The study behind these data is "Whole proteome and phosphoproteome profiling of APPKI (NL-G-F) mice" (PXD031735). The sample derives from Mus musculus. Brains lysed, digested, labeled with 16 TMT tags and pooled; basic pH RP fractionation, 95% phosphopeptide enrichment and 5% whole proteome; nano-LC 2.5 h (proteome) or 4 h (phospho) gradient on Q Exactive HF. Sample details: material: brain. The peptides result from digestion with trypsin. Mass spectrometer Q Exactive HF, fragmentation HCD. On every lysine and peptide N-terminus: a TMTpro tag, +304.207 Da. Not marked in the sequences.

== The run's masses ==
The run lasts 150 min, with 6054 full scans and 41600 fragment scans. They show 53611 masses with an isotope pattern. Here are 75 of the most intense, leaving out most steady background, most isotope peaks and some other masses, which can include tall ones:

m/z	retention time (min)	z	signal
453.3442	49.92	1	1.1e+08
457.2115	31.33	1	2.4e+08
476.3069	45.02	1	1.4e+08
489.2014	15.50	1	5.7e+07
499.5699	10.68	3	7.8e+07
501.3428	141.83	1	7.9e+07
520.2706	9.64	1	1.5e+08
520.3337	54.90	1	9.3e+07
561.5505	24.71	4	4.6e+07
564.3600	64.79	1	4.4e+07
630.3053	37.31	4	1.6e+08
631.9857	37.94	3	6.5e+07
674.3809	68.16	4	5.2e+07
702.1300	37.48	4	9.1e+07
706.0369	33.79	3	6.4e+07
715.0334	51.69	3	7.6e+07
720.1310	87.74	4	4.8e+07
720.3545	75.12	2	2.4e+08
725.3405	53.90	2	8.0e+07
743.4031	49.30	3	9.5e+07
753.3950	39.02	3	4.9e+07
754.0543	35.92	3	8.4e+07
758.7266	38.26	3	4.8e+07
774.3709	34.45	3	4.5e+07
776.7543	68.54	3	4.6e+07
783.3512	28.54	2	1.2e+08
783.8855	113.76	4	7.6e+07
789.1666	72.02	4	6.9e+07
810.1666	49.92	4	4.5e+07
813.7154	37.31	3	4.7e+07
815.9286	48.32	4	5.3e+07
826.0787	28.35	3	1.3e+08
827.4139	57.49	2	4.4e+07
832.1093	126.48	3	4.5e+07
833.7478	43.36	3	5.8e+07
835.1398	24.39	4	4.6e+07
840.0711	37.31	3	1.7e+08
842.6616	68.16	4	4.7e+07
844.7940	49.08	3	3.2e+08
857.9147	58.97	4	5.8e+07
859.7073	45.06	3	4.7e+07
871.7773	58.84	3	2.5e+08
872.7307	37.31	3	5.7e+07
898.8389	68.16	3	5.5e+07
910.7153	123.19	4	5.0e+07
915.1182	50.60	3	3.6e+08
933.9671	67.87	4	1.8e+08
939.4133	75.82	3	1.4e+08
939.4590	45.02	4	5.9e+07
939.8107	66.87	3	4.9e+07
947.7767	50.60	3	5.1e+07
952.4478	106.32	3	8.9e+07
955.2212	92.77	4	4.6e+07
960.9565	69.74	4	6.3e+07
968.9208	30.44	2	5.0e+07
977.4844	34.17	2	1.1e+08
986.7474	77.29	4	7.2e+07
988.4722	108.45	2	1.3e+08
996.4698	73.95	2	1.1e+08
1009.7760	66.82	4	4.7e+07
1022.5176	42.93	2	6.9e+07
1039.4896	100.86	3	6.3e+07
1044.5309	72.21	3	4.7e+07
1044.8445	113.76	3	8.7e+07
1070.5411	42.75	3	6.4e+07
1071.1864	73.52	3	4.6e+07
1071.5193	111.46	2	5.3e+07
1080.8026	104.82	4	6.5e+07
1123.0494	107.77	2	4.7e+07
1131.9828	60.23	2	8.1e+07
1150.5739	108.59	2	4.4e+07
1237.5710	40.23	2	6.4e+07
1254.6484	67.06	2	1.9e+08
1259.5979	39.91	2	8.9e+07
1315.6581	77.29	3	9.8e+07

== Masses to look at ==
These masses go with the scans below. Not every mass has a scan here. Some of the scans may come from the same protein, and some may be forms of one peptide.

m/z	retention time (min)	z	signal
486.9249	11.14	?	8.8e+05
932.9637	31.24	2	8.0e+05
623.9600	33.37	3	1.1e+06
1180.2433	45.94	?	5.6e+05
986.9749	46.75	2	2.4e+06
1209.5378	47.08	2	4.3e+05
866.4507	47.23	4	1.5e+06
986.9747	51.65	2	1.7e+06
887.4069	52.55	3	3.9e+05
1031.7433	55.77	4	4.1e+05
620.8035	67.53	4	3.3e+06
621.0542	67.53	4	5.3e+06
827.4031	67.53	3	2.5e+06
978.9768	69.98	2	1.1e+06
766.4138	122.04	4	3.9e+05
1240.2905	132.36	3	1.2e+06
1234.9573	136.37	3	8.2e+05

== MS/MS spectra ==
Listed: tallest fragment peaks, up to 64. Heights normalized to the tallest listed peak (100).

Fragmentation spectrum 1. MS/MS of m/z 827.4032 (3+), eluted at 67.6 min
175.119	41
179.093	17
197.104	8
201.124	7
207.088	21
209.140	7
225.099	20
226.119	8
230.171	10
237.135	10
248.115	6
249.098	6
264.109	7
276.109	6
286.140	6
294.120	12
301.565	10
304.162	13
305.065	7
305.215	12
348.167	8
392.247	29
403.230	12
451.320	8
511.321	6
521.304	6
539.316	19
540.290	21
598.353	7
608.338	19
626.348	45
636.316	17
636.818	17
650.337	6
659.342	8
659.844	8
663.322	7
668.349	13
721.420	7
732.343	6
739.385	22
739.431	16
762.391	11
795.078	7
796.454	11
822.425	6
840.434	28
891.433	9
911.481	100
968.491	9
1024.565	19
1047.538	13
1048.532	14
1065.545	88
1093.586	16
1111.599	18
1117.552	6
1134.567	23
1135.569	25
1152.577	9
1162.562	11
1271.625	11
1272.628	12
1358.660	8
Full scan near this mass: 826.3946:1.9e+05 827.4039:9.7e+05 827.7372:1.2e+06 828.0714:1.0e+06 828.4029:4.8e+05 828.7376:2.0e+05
Peak labels:
175.119 → y1
304.162 → y2
403.230 → y3
540.290 → y4
668.349 → y5
739.385 → y6
840.434 → y7
968.491 → y8
1065.545 → y9
392.247 → b1
539.316 → b2
626.348 → b3
739.431 → b4
796.454 → b5
911.481 → b6
1024.565 → b7
1111.599 → b8
650.337 → y5-H2O
822.425 → y7-H2O
1047.538 → y9-H2O
1134.567 → y10-H3PO4
1271.625 → y11-H3PO4
636.316 → y11-H3PO4++
1358.660 → y12-H3PO4
521.304 → b2-H2O
608.338 → b3-H2O
721.420 → b4-H2O
1093.586 → b8-H2O
659.342 → b10-H3PO4++
511.321 → a2
598.353 → a3
197.104 → int SH-CO
201.124 → int SL
207.088 → int SH-H2O
209.140 → int HV-CO
225.099 → int SH
226.119 → int PQ
237.135 → int HV
286.140 → int LGD
305.065 → int HS[Phospho]
663.322 → int PQTAQH
305.215 → tag ion
636.818 → y11-H3PO4++ isotope
659.844 → b10-H3PO4++ isotope
1048.532 → y9-H2O isotope
1135.569 → y10-H3PO4 isotope
1272.628 → y11-H3PO4 isotope
Best hit: SFSLGDLSHS[Phospho]PQTAQHVER 99%

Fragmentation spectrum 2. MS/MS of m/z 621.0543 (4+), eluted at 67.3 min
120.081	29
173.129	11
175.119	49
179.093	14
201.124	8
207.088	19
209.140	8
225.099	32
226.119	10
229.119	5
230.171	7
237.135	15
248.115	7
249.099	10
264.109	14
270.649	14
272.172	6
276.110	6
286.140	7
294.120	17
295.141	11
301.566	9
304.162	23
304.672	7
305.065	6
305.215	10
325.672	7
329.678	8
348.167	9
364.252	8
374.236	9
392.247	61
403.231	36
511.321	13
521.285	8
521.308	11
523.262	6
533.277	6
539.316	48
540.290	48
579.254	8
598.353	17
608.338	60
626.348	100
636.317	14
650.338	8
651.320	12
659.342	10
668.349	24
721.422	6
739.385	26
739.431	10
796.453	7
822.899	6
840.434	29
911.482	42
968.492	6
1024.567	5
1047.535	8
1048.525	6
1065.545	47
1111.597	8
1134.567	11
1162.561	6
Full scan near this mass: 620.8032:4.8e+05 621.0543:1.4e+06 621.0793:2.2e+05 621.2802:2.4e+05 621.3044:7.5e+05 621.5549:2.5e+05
Peak labels:
175.119 → y1
304.162 → y2
403.231 → y3
540.290 → y4
270.649 → y4++
668.349 → y5
739.385 → y6
840.434 → y7
968.492 → y8
1065.545 → y9
533.277 → y9++
392.247 → b1
539.316 → b2
626.348 → b3
739.431 → b4
796.453 → b5
911.482 → b6
1024.567 → b7
1111.597 → b8
523.262 → y4-NH3
650.338 → y5-H2O
651.320 → y5-NH3
325.672 → y5-H2O++
1047.535 → y9-H2O
1048.525 → y9-NH3
1134.567 → y10-H3PO4
636.317 → y11-H3PO4++
521.308 → b2-H2O
608.338 → b3-H2O
721.422 → b4-H2O
659.342 → b10-H3PO4++
364.252 → a1
511.321 → a2
598.353 → a3
173.129 → int SL-CO
201.124 → int SL
207.088 → int SH-H2O
209.140 → int HV-CO
225.099 → int SH
226.119 → int PQ
229.119 → int DL
237.135 → int HV
286.140 → int LGD
305.065 → int HS[Phospho]
120.081 → immonium F
305.215 → tag ion
Best hit: SFSLGDLSHS[Phospho]PQTAQHVER picked at isotope +1 99%

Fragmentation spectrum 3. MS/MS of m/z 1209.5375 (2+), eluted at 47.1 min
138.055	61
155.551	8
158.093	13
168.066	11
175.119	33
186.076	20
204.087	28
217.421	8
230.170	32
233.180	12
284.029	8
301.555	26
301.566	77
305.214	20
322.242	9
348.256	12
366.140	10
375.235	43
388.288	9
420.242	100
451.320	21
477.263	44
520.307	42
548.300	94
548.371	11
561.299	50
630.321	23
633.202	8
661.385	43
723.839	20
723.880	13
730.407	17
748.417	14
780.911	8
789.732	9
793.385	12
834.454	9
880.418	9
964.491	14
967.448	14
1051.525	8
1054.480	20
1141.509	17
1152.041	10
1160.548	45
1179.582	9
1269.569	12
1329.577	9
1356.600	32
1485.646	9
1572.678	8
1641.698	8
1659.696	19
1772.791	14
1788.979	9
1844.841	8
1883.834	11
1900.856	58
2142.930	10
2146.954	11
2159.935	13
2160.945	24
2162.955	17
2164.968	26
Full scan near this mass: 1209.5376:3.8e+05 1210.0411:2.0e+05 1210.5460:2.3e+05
Peak labels:
175.119 → y1
375.235 → y3
561.299 → y5
420.242 → b1
477.263 → b2
548.300 → b3
661.385 → b4
748.417 → b5
964.491 → b7
1051.525 → b8
1179.582 → b10
158.093 → y1-NH3
630.321 → y6-H3PO4
793.385 → y7-H3PO4
880.418 → y8-H3PO4
967.448 → y9-H3PO4
1054.480 → y10-H3PO4
1141.509 → y11-H3PO4
1269.569 → y13-H3PO4
1356.600 → y14-H3PO4
1485.646 → y15-H3PO4
1572.678 → y16-H3PO4
1659.696 → y17-H3PO4
1772.791 → y18-H3PO4
1900.856 → y20-H3PO4
730.407 → b5-H2O
520.307 → a3
1160.548 → parent-H3PO4++
305.214 → tag ion
Best hit: DGALSSESGASSSSYS[Phospho]GESLR 98%

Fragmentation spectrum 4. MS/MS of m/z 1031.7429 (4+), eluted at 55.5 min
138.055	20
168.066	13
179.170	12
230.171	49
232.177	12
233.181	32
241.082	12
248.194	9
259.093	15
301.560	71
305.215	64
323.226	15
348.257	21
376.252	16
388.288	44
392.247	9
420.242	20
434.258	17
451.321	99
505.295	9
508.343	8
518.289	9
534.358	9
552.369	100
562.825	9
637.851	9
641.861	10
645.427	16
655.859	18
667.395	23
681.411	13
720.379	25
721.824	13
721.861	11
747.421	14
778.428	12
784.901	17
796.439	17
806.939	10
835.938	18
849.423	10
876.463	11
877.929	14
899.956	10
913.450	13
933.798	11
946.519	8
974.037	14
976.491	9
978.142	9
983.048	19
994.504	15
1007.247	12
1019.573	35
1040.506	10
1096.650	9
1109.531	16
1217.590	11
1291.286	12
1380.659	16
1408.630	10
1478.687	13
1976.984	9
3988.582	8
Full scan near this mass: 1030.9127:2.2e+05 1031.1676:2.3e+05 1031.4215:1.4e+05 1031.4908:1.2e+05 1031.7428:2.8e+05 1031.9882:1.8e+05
Peak labels:
451.321 → y1
552.369 → y2
667.395 → y3
796.439 → y4
434.258 → b1
562.825 → b4++
655.859 → b6++
720.379 → b7++
784.901 → b8++
849.423 → b9++
877.929 → b10++
913.450 → b11++
534.358 → y2-H2O
778.428 → y4-H2O
994.504 → y6-H3PO4
1109.531 → y7-H3PO4
806.939 → y9-H3PO4++
305.215 → tag ion
Best hit: EKEEGEEEEGAEEEEAAKDES[Phospho]EDTK picked at isotope +1 99%

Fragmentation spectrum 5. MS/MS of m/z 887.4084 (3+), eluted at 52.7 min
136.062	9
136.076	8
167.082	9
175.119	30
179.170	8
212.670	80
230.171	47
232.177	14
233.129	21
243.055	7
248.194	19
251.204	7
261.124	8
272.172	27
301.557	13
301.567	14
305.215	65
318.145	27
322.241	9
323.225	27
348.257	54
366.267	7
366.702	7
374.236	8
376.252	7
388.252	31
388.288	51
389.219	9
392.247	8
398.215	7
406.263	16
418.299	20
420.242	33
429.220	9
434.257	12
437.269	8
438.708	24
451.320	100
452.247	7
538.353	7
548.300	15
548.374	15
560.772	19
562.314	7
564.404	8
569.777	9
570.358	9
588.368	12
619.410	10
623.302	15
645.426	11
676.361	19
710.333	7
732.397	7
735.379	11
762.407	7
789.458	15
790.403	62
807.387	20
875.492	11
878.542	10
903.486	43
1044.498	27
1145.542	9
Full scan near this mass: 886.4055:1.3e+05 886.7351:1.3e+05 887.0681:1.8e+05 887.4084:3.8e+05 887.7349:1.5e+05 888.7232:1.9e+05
Peak labels:
175.119 → y1
420.242 → b1
548.300 → b2
676.361 → b3
790.403 → b4
903.486 → b5
429.220 → y4-H3PO4
623.302 → y6-H3PO4
710.333 → y7-H3PO4
807.387 → y8-H3PO4
392.247 → a1
762.407 → a4
875.492 → a5
318.145 → int PYG
136.076 → immonium Y
305.215 → tag ion
Best hit: DQQNLPYGVTPAS[Phospho]PSGHS[Phospho]QGR 55%; else DQQNLPYGVT[Phospho]PASPSGHS[Phospho]QGR 20%; else DQQNLPY[Phospho]GVTPASPSGHS[Phospho]QGR 10%

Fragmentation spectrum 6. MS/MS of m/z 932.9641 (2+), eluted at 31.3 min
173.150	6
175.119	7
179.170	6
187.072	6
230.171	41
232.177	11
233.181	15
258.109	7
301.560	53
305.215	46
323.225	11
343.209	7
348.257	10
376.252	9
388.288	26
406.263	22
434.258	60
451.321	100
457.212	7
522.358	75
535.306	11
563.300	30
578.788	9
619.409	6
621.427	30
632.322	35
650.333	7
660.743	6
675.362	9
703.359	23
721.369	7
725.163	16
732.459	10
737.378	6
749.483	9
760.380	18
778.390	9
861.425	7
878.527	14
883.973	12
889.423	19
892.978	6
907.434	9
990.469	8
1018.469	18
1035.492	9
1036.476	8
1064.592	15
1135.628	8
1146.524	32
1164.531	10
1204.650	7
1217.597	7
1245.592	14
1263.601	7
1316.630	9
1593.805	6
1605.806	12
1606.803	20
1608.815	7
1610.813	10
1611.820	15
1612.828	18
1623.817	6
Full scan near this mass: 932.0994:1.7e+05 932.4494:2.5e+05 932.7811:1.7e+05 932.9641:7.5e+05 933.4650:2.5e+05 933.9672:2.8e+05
Peak labels:
451.321 → y1
522.358 → y2
621.427 → y3
749.483 → y4
878.527 → y5
1064.592 → y7
1135.628 → y8
434.258 → b1
563.300 → b2
732.459 → y4-NH3
1204.650 → y9-H3PO4
632.322 → b3-H3PO4
703.359 → b4-H3PO4
760.380 → b5-H3PO4
889.423 → b6-H3PO4
1018.469 → b7-H3PO4
1146.524 → b8-H3PO4
1245.592 → b9-H3PO4
1316.630 → b10-H3PO4
406.263 → a1
535.306 → a2
883.973 → parent-H3PO4++
187.072 → int GE
258.109 → int EQ
305.215 → tag ion
Best hit: EES[Phospho]AGEEQVAK 99%

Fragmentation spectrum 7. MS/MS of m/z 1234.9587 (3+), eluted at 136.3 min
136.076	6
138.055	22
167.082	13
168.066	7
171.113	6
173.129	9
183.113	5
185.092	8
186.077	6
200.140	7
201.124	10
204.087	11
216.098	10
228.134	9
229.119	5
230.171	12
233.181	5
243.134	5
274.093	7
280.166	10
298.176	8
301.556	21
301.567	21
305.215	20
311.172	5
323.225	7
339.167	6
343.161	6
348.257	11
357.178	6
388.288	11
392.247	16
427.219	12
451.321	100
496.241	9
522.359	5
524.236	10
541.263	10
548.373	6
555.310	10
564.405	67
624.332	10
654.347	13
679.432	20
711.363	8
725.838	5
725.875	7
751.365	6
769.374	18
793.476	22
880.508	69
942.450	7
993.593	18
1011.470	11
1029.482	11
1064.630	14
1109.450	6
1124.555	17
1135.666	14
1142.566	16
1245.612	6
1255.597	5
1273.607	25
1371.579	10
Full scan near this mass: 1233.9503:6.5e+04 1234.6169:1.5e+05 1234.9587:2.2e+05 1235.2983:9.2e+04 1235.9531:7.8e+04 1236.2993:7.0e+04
Peak labels:
451.321 → y1
564.405 → y2
679.432 → y3
793.476 → y4
880.508 → y5
993.593 → y6
1064.630 → y7
1135.666 → y8
392.247 → b1
555.310 → b2
1371.579 → b10
624.332 → b3-H3PO4
711.363 → b4-H3PO4
942.450 → b7-H3PO4
1029.482 → b8-H3PO4
1109.450 → b8-H2O
1142.566 → b9-H3PO4
1273.607 → b10-H3PO4
167.082 → int PS-H2O
171.113 → int VA
173.129 → int SL-CO
183.113 → int SL-H2O
185.092 → int PS
200.140 → int NL-CO
201.124 → int SL
216.098 → int SQ
228.134 → int NL
229.119 → int LD
243.134 → int LE
280.166 → int PSL-H2O
298.176 → int PSL
339.167 → int LEN-H2O
343.161 → int NLD
357.178 → int LEN
427.219 → int PSLE
541.263 → int PSLEN
654.347 → int PSLENL
136.076 → immonium Y
305.215 → tag ion
Best hit: SYS[Phospho]SSSGSLMPSLENLDLSQVAAISNDLK picked at isotope +1 35%; else SYSS[Phospho]SSGSLMPSLENLDLSQVAAISNDLK picked at isotope +1 25%; else SYSSS[Phospho]SGSLMPSLENLDLSQVAAISNDLK picked at isotope +1 20%; else SYSSSS[Phospho]GSLMPSLENLDLSQVAAISNDLK picked at isotope +1 15%

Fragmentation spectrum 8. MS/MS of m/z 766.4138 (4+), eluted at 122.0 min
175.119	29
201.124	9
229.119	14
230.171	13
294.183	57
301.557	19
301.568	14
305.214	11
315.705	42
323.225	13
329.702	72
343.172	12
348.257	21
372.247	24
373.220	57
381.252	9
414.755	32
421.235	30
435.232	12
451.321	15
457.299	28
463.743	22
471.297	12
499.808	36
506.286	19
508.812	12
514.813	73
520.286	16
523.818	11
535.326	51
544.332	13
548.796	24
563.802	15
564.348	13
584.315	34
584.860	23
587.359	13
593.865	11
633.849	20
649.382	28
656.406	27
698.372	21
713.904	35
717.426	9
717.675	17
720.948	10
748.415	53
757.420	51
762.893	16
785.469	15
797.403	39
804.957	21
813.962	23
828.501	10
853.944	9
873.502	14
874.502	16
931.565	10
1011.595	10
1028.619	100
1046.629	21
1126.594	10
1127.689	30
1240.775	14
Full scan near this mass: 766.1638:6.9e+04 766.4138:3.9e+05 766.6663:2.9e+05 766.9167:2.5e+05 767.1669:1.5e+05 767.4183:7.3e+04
Peak labels:
175.119 → y1
373.220 → y3
1126.594 → y7
563.802 → y7++
343.172 → b3++
435.232 → b5++
463.743 → b6++
520.286 → b7++
548.796 → b8++
584.315 → b9++
633.849 → b10++
698.372 → b11++
762.893 → b12++
931.565 → y6-H3PO4
1028.619 → y7-H3PO4
514.813 → y7-H3PO4++
1127.689 → y8-H3PO4
564.348 → y8-H3PO4++
1240.775 → y9-H3PO4
720.948 → y11-H3PO4++
785.469 → y12-H3PO4++
587.359 → b3-H3PO4
294.183 → b3-H3PO4++
329.702 → b4-H3PO4++
828.501 → b6-H3PO4
414.755 → b6-H3PO4++
471.297 → b7-H3PO4++
499.808 → b8-H3PO4++
535.326 → b9-H3PO4++
584.860 → b10-H3PO4++
649.382 → b11-H3PO4++
713.904 → b12-H3PO4++
757.420 → b13-H3PO4++
797.403 → b13-H2O++
813.962 → b14-H3PO4++
853.944 → b14-H2O++
201.124 → int SL
229.119 → int VE
305.214 → tag ion
Best hit: RGS[Phospho]ALGIGAVEESLIVPGKS[Phospho]PTR 99%

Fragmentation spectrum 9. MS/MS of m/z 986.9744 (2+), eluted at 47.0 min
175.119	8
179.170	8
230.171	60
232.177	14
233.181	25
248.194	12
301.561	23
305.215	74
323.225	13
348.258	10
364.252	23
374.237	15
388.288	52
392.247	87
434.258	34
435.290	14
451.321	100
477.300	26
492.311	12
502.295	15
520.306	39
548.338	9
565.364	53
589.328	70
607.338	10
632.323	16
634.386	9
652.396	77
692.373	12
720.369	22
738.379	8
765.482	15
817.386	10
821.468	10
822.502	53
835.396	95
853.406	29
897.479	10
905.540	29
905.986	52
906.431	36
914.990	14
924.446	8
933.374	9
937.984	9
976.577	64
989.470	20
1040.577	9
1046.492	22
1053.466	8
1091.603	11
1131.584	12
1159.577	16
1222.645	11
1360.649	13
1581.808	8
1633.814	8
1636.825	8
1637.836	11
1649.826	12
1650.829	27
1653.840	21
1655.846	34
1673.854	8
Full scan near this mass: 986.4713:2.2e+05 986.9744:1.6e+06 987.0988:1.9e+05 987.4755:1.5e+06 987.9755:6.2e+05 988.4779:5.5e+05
Peak labels:
451.321 → y1
565.364 → y2
652.396 → y3
765.482 → y4
822.502 → y5
1040.577 → y7
392.247 → b1
520.306 → b2
933.374 → b5
548.338 → y2-NH3
634.386 → y3-H2O
905.540 → y6-CH4SO
976.577 → y7-CH4SO
1091.603 → y8-CH4SO
1222.645 → y9-CH4SO
502.295 → b2-H2O
589.328 → b3-H3PO4
720.369 → b4-H3PO4
835.396 → b5-H3PO4
906.431 → b6-H3PO4
1053.466 → b7-H3PO4
364.252 → a1
492.311 → a2
937.984 → parent-H3PO4++
305.215 → tag ion
Best hit: SQS[Phospho]MDAM[Oxidation]GLSNK 99%

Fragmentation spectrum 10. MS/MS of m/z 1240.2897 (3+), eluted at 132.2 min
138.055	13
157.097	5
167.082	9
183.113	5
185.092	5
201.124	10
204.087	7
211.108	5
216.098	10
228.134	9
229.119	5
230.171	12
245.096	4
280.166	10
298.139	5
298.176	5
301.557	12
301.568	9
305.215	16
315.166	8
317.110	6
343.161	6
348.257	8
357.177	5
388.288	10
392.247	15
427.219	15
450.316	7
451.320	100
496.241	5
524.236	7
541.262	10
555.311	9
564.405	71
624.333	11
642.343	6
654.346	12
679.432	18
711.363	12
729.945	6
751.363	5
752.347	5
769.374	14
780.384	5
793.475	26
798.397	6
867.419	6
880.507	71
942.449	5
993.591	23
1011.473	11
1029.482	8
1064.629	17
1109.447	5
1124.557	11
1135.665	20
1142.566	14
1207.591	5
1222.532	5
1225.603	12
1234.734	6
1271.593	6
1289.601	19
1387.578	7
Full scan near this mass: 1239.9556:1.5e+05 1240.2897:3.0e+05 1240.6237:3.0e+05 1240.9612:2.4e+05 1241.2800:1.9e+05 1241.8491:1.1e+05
Peak labels:
451.320 → y1
564.405 → y2
679.432 → y3
793.475 → y4
880.507 → y5
993.591 → y6
1064.629 → y7
1135.665 → y8
1234.734 → y9
392.247 → b1
555.311 → b2
642.343 → b3
1387.578 → b10
624.333 → b3-H2O
711.363 → b4-H3PO4
798.397 → b5-H3PO4
942.449 → b7-H3PO4
1029.482 → b8-H3PO4
1109.447 → b8-H2O
1142.566 → b9-H3PO4
1222.532 → b9-H2O
1289.601 → b10-H3PO4
157.097 → int PS-CO
167.082 → int PS-H2O
183.113 → int SL-H2O
185.092 → int PS
201.124 → int SL
216.098 → int SQ
228.134 → int NL
229.119 → int LD
245.096 → int M[Oxidation]P
280.166 → int PSL-H2O
298.176 → int PSL
315.166 → int SQV
317.110 → int SND
343.161 → int NLD
357.177 → int LEN
427.219 → int PSLE
541.262 → int PSLEN
654.346 → int PSLENL
305.215 → tag ion
Best hit: SYSS[Phospho]SSGSLM[Oxidation]PSLENLDLSQVAAISNDLK picked at isotope +1 40%; else SYSSS[Phospho]SGSLM[Oxidation]PSLENLDLSQVAAISNDLK picked at isotope +1 25%; else SYSSSS[Phospho]GSLM[Oxidation]PSLENLDLSQVAAISNDLK picked at isotope +1 25%

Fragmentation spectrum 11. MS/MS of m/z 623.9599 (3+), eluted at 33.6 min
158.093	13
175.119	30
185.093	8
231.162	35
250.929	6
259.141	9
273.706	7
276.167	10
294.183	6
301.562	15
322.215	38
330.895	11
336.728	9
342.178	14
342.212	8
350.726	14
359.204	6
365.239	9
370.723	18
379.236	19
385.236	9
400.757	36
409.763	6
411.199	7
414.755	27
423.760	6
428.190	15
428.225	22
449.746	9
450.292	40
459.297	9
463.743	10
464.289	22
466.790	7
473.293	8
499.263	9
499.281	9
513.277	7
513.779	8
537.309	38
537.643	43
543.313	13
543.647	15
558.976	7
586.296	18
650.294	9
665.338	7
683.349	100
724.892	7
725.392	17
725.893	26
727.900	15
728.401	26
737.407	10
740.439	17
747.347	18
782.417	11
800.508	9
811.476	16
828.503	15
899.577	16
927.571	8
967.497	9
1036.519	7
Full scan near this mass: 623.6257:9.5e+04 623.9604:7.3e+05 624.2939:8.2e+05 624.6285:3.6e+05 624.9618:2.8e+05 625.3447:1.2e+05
Peak labels:
175.119 → y1
276.167 → y2
231.162 → b1++
428.225 → b5++
463.743 → b6++
513.277 → b7++
158.093 → y1-NH3
259.141 → y2-NH3
359.204 → y3-CH4SO
650.294 → y6-H3PO4
747.347 → y7-H3PO4
322.215 → b3-H3PO4++
350.726 → b4-H3PO4++
379.236 → b5-H3PO4++
828.503 → b6-H3PO4
414.755 → b6-H3PO4++
927.571 → b7-H3PO4
464.289 → b7-H3PO4++
513.779 → b7++ isotope
Best hit: RLS[Phospho]GGAVPS[Phospho]ASM[Oxidation]TR 70%; else RLS[Phospho]GGAVPSAS[Phospho]M[Oxidation]TR 30%

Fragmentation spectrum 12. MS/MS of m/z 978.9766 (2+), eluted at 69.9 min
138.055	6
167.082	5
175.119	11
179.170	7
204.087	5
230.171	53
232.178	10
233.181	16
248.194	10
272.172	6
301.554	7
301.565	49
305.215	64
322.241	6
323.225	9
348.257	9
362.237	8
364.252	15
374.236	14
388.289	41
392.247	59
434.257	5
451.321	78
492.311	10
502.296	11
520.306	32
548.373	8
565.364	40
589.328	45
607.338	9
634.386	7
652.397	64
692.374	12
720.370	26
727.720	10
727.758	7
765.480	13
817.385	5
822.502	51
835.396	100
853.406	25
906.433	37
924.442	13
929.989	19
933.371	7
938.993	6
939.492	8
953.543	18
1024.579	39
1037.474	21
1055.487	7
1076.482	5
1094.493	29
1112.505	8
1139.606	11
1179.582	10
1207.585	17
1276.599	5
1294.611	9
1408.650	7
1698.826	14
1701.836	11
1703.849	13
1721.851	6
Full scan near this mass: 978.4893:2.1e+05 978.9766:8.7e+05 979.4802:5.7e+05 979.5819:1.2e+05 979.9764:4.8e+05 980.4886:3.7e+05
Compared with scan 9, the neutral mass is about 16.00 Da lighter. Recurring here: that scan's b1, b2, b5, y1, y2, y3, y4 and y5. Shifted by that mass: that scan's y7 to 1024.579.
Peak labels:
451.321 → y1
565.364 → y2
652.397 → y3
765.480 → y4
822.502 → y5
953.543 → y6
1024.579 → y7
1139.606 → y8
392.247 → b1
520.306 → b2
933.371 → b5
634.386 → y3-H2O
502.296 → b2-H2O
589.328 → b3-H3PO4
720.370 → b4-H3PO4
835.396 → b5-H3PO4
906.433 → b6-H3PO4
1037.474 → b7-H3PO4
1094.493 → b8-H3PO4
1207.585 → b9-H3PO4
1294.611 → b10-H3PO4
1408.650 → b11-H3PO4
364.252 → a1
492.311 → a2
929.989 → parent-H3PO4++
305.215 → tag ion
Best hit: SQS[Phospho]MDAMGLSNK 99%

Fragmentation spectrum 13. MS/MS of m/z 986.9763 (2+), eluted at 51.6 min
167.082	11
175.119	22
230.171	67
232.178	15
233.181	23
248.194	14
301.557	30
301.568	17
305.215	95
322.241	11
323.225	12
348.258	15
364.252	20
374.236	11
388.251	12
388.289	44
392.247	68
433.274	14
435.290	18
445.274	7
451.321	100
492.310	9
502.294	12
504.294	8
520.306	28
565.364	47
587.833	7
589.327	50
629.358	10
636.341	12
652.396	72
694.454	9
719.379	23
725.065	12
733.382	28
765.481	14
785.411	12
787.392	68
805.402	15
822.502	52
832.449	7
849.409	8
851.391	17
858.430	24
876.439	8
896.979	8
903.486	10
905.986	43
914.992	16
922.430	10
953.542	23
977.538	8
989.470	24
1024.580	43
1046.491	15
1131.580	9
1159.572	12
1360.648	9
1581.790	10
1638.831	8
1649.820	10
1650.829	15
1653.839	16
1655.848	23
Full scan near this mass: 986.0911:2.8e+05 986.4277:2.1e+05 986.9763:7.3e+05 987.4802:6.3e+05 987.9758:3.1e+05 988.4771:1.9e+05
The same precursor as scan 9, but 5 min later. A modification may sit on another residue here, which would move the fragments between the two sites. Recurring here: scan 9's b1, b2, y1, y2, y3, y4 and y5.
Peak labels:
451.321 → y1
565.364 → y2
652.396 → y3
765.481 → y4
822.502 → y5
953.542 → y6
1024.580 → y7
392.247 → b1
520.306 → b2
502.294 → b2-H2O
589.327 → b3-H3PO4
851.391 → b5-H3PO4
922.430 → b6-H3PO4
364.252 → a1
492.310 → a2
305.215 → tag ion
Best hit: SQS[Phospho]M[Oxidation]DAMGLSNK 99%

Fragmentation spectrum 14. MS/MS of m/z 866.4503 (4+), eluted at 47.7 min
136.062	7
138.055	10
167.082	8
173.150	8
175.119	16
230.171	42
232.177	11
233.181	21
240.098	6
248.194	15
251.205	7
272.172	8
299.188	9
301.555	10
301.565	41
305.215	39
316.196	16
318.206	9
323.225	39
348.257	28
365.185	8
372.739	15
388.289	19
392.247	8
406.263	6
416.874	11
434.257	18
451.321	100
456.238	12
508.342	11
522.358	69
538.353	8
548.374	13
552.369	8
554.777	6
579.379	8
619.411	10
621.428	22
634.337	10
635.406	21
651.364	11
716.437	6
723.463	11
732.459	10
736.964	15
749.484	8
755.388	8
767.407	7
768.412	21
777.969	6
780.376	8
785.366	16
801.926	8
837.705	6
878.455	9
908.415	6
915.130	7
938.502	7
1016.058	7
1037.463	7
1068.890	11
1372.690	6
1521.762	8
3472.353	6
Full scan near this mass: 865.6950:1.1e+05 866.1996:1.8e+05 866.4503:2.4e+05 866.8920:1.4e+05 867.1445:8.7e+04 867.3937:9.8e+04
Peak labels:
451.321 → y1
522.358 → y2
621.428 → y3
749.484 → y4
434.257 → b1
908.415 → b5
1037.463 → b6
1016.058 → b9++
732.459 → y4-NH3
406.263 → a1
305.215 → tag ion
Best hit: ESEEEEKKEES[Phospho]AGEEQVAK picked at isotope +1 90%

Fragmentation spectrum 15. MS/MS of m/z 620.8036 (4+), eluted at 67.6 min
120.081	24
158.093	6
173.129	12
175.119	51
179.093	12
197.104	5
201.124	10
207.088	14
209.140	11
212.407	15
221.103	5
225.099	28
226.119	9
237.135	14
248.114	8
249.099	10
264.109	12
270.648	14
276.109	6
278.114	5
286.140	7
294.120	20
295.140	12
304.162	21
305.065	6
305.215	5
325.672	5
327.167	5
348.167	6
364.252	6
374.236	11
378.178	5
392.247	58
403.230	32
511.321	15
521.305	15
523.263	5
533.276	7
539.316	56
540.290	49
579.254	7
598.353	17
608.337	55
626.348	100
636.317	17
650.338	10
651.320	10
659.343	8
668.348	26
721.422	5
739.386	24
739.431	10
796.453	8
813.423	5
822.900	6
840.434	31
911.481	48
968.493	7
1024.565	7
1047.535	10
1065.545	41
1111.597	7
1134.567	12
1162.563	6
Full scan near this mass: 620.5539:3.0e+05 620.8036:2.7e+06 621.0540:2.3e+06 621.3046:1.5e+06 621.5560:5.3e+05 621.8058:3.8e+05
Same neutral mass as scan 1, in a different charge state and at about the same time. The peaks in common include that scan's y2, y3, y4, y5, y6, y7, y8 and y9.
Peak labels:
175.119 → y1
304.162 → y2
403.230 → y3
540.290 → y4
270.648 → y4++
668.348 → y5
739.386 → y6
840.434 → y7
968.493 → y8
1065.545 → y9
533.276 → y9++
392.247 → b1
539.316 → b2
626.348 → b3
739.431 → b4
796.453 → b5
911.481 → b6
1024.565 → b7
1111.597 → b8
158.093 → y1-NH3
523.263 → y4-NH3
650.338 → y5-H2O
651.320 → y5-NH3
325.672 → y5-H2O++
1047.535 → y9-H2O
1134.567 → y10-H3PO4
636.317 → y11-H3PO4++
521.305 → b2-H2O
608.337 → b3-H2O
721.422 → b4-H2O
659.343 → b10-H3PO4++
364.252 → a1
511.321 → a2
598.353 → a3
173.129 → int SL-CO
197.104 → int SH-CO
201.124 → int SL
207.088 → int SH-H2O
209.140 → int HV-CO
225.099 → int SH
226.119 → int PQ
237.135 → int HV
286.140 → int LGD
305.065 → int HS[Phospho]
327.167 → int PQT
120.081 → immonium F
305.215 → tag ion
Best hit: SFSLGDLSHS[Phospho]PQTAQHVER 99%

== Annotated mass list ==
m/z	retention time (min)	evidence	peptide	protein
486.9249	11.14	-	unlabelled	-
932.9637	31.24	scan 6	EES[Phospho]AGEEQVAK	Nefl
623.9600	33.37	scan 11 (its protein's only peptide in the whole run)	RLS[Phospho]GGAVPS[Phospho]ASM[Oxidation]TR (site uncertain)	Ndrg4 (rests on one peptide)
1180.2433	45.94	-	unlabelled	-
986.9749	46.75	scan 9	SQS[Phospho]MDAM[Oxidation]GLSNK	Rap1gap
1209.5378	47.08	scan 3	DGALSSESGASSSSYS[Phospho]GESLR	Ccdc177
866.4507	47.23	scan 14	ESEEEEKKEES[Phospho]AGEEQVAK picked at isotope +1	Nefl
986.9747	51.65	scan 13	SQS[Phospho]M[Oxidation]DAMGLSNK	Rap1gap
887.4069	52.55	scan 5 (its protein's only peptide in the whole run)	DQQNLPYGVTPAS[Phospho]PSGHS[Phospho]QGR (site uncertain)	Mark2 (rests on one peptide)
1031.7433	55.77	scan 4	EKEEGEEEEGAEEEEAAKDES[Phospho]EDTK picked at isotope +1	Nefl
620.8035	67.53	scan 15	SFSLGDLSHS[Phospho]PQTAQHVER	Ccdc177
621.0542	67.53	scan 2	SFSLGDLSHS[Phospho]PQTAQHVER picked at isotope +1	Ccdc177
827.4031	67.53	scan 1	SFSLGDLSHS[Phospho]PQTAQHVER	Ccdc177
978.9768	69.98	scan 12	SQS[Phospho]MDAMGLSNK	Rap1gap
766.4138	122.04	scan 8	RGS[Phospho]ALGIGAVEESLIVPGKS[Phospho]PTR	Rap1gap
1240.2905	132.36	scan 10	SYSS[Phospho]SSGSLM[Oxidation]PSLENLDLSQVAAISNDLK picked at isotope +1 (site uncertain)	Nefl
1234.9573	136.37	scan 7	SYS[Phospho]SSSGSLMPSLENLDLSQVAAISNDLK picked at isotope +1 (site uncertain)	Nefl

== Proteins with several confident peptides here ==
- Scans 1, 2, 3 and 15: 2 peptides of Coiled-coil domain-containing protein 177 (Ccdc177, Q3UHB8). These scans cover residues 240-260 and 301-319 of its 706 residues.
- Scans 4, 6, 7, 10 and 14: 4 peptides of Neurofilament light polypeptide (Nefl, P08551). These scans cover residues 56-84, 483-507 and 522-540 of its 543 residues.
- Scans 8, 9, 12 and 13: 2 peptides of Rap1 GTPase-activating protein (Rap1gap, A2ALS7). These scans cover residues 159-170 and 211-233 of its 405 residues.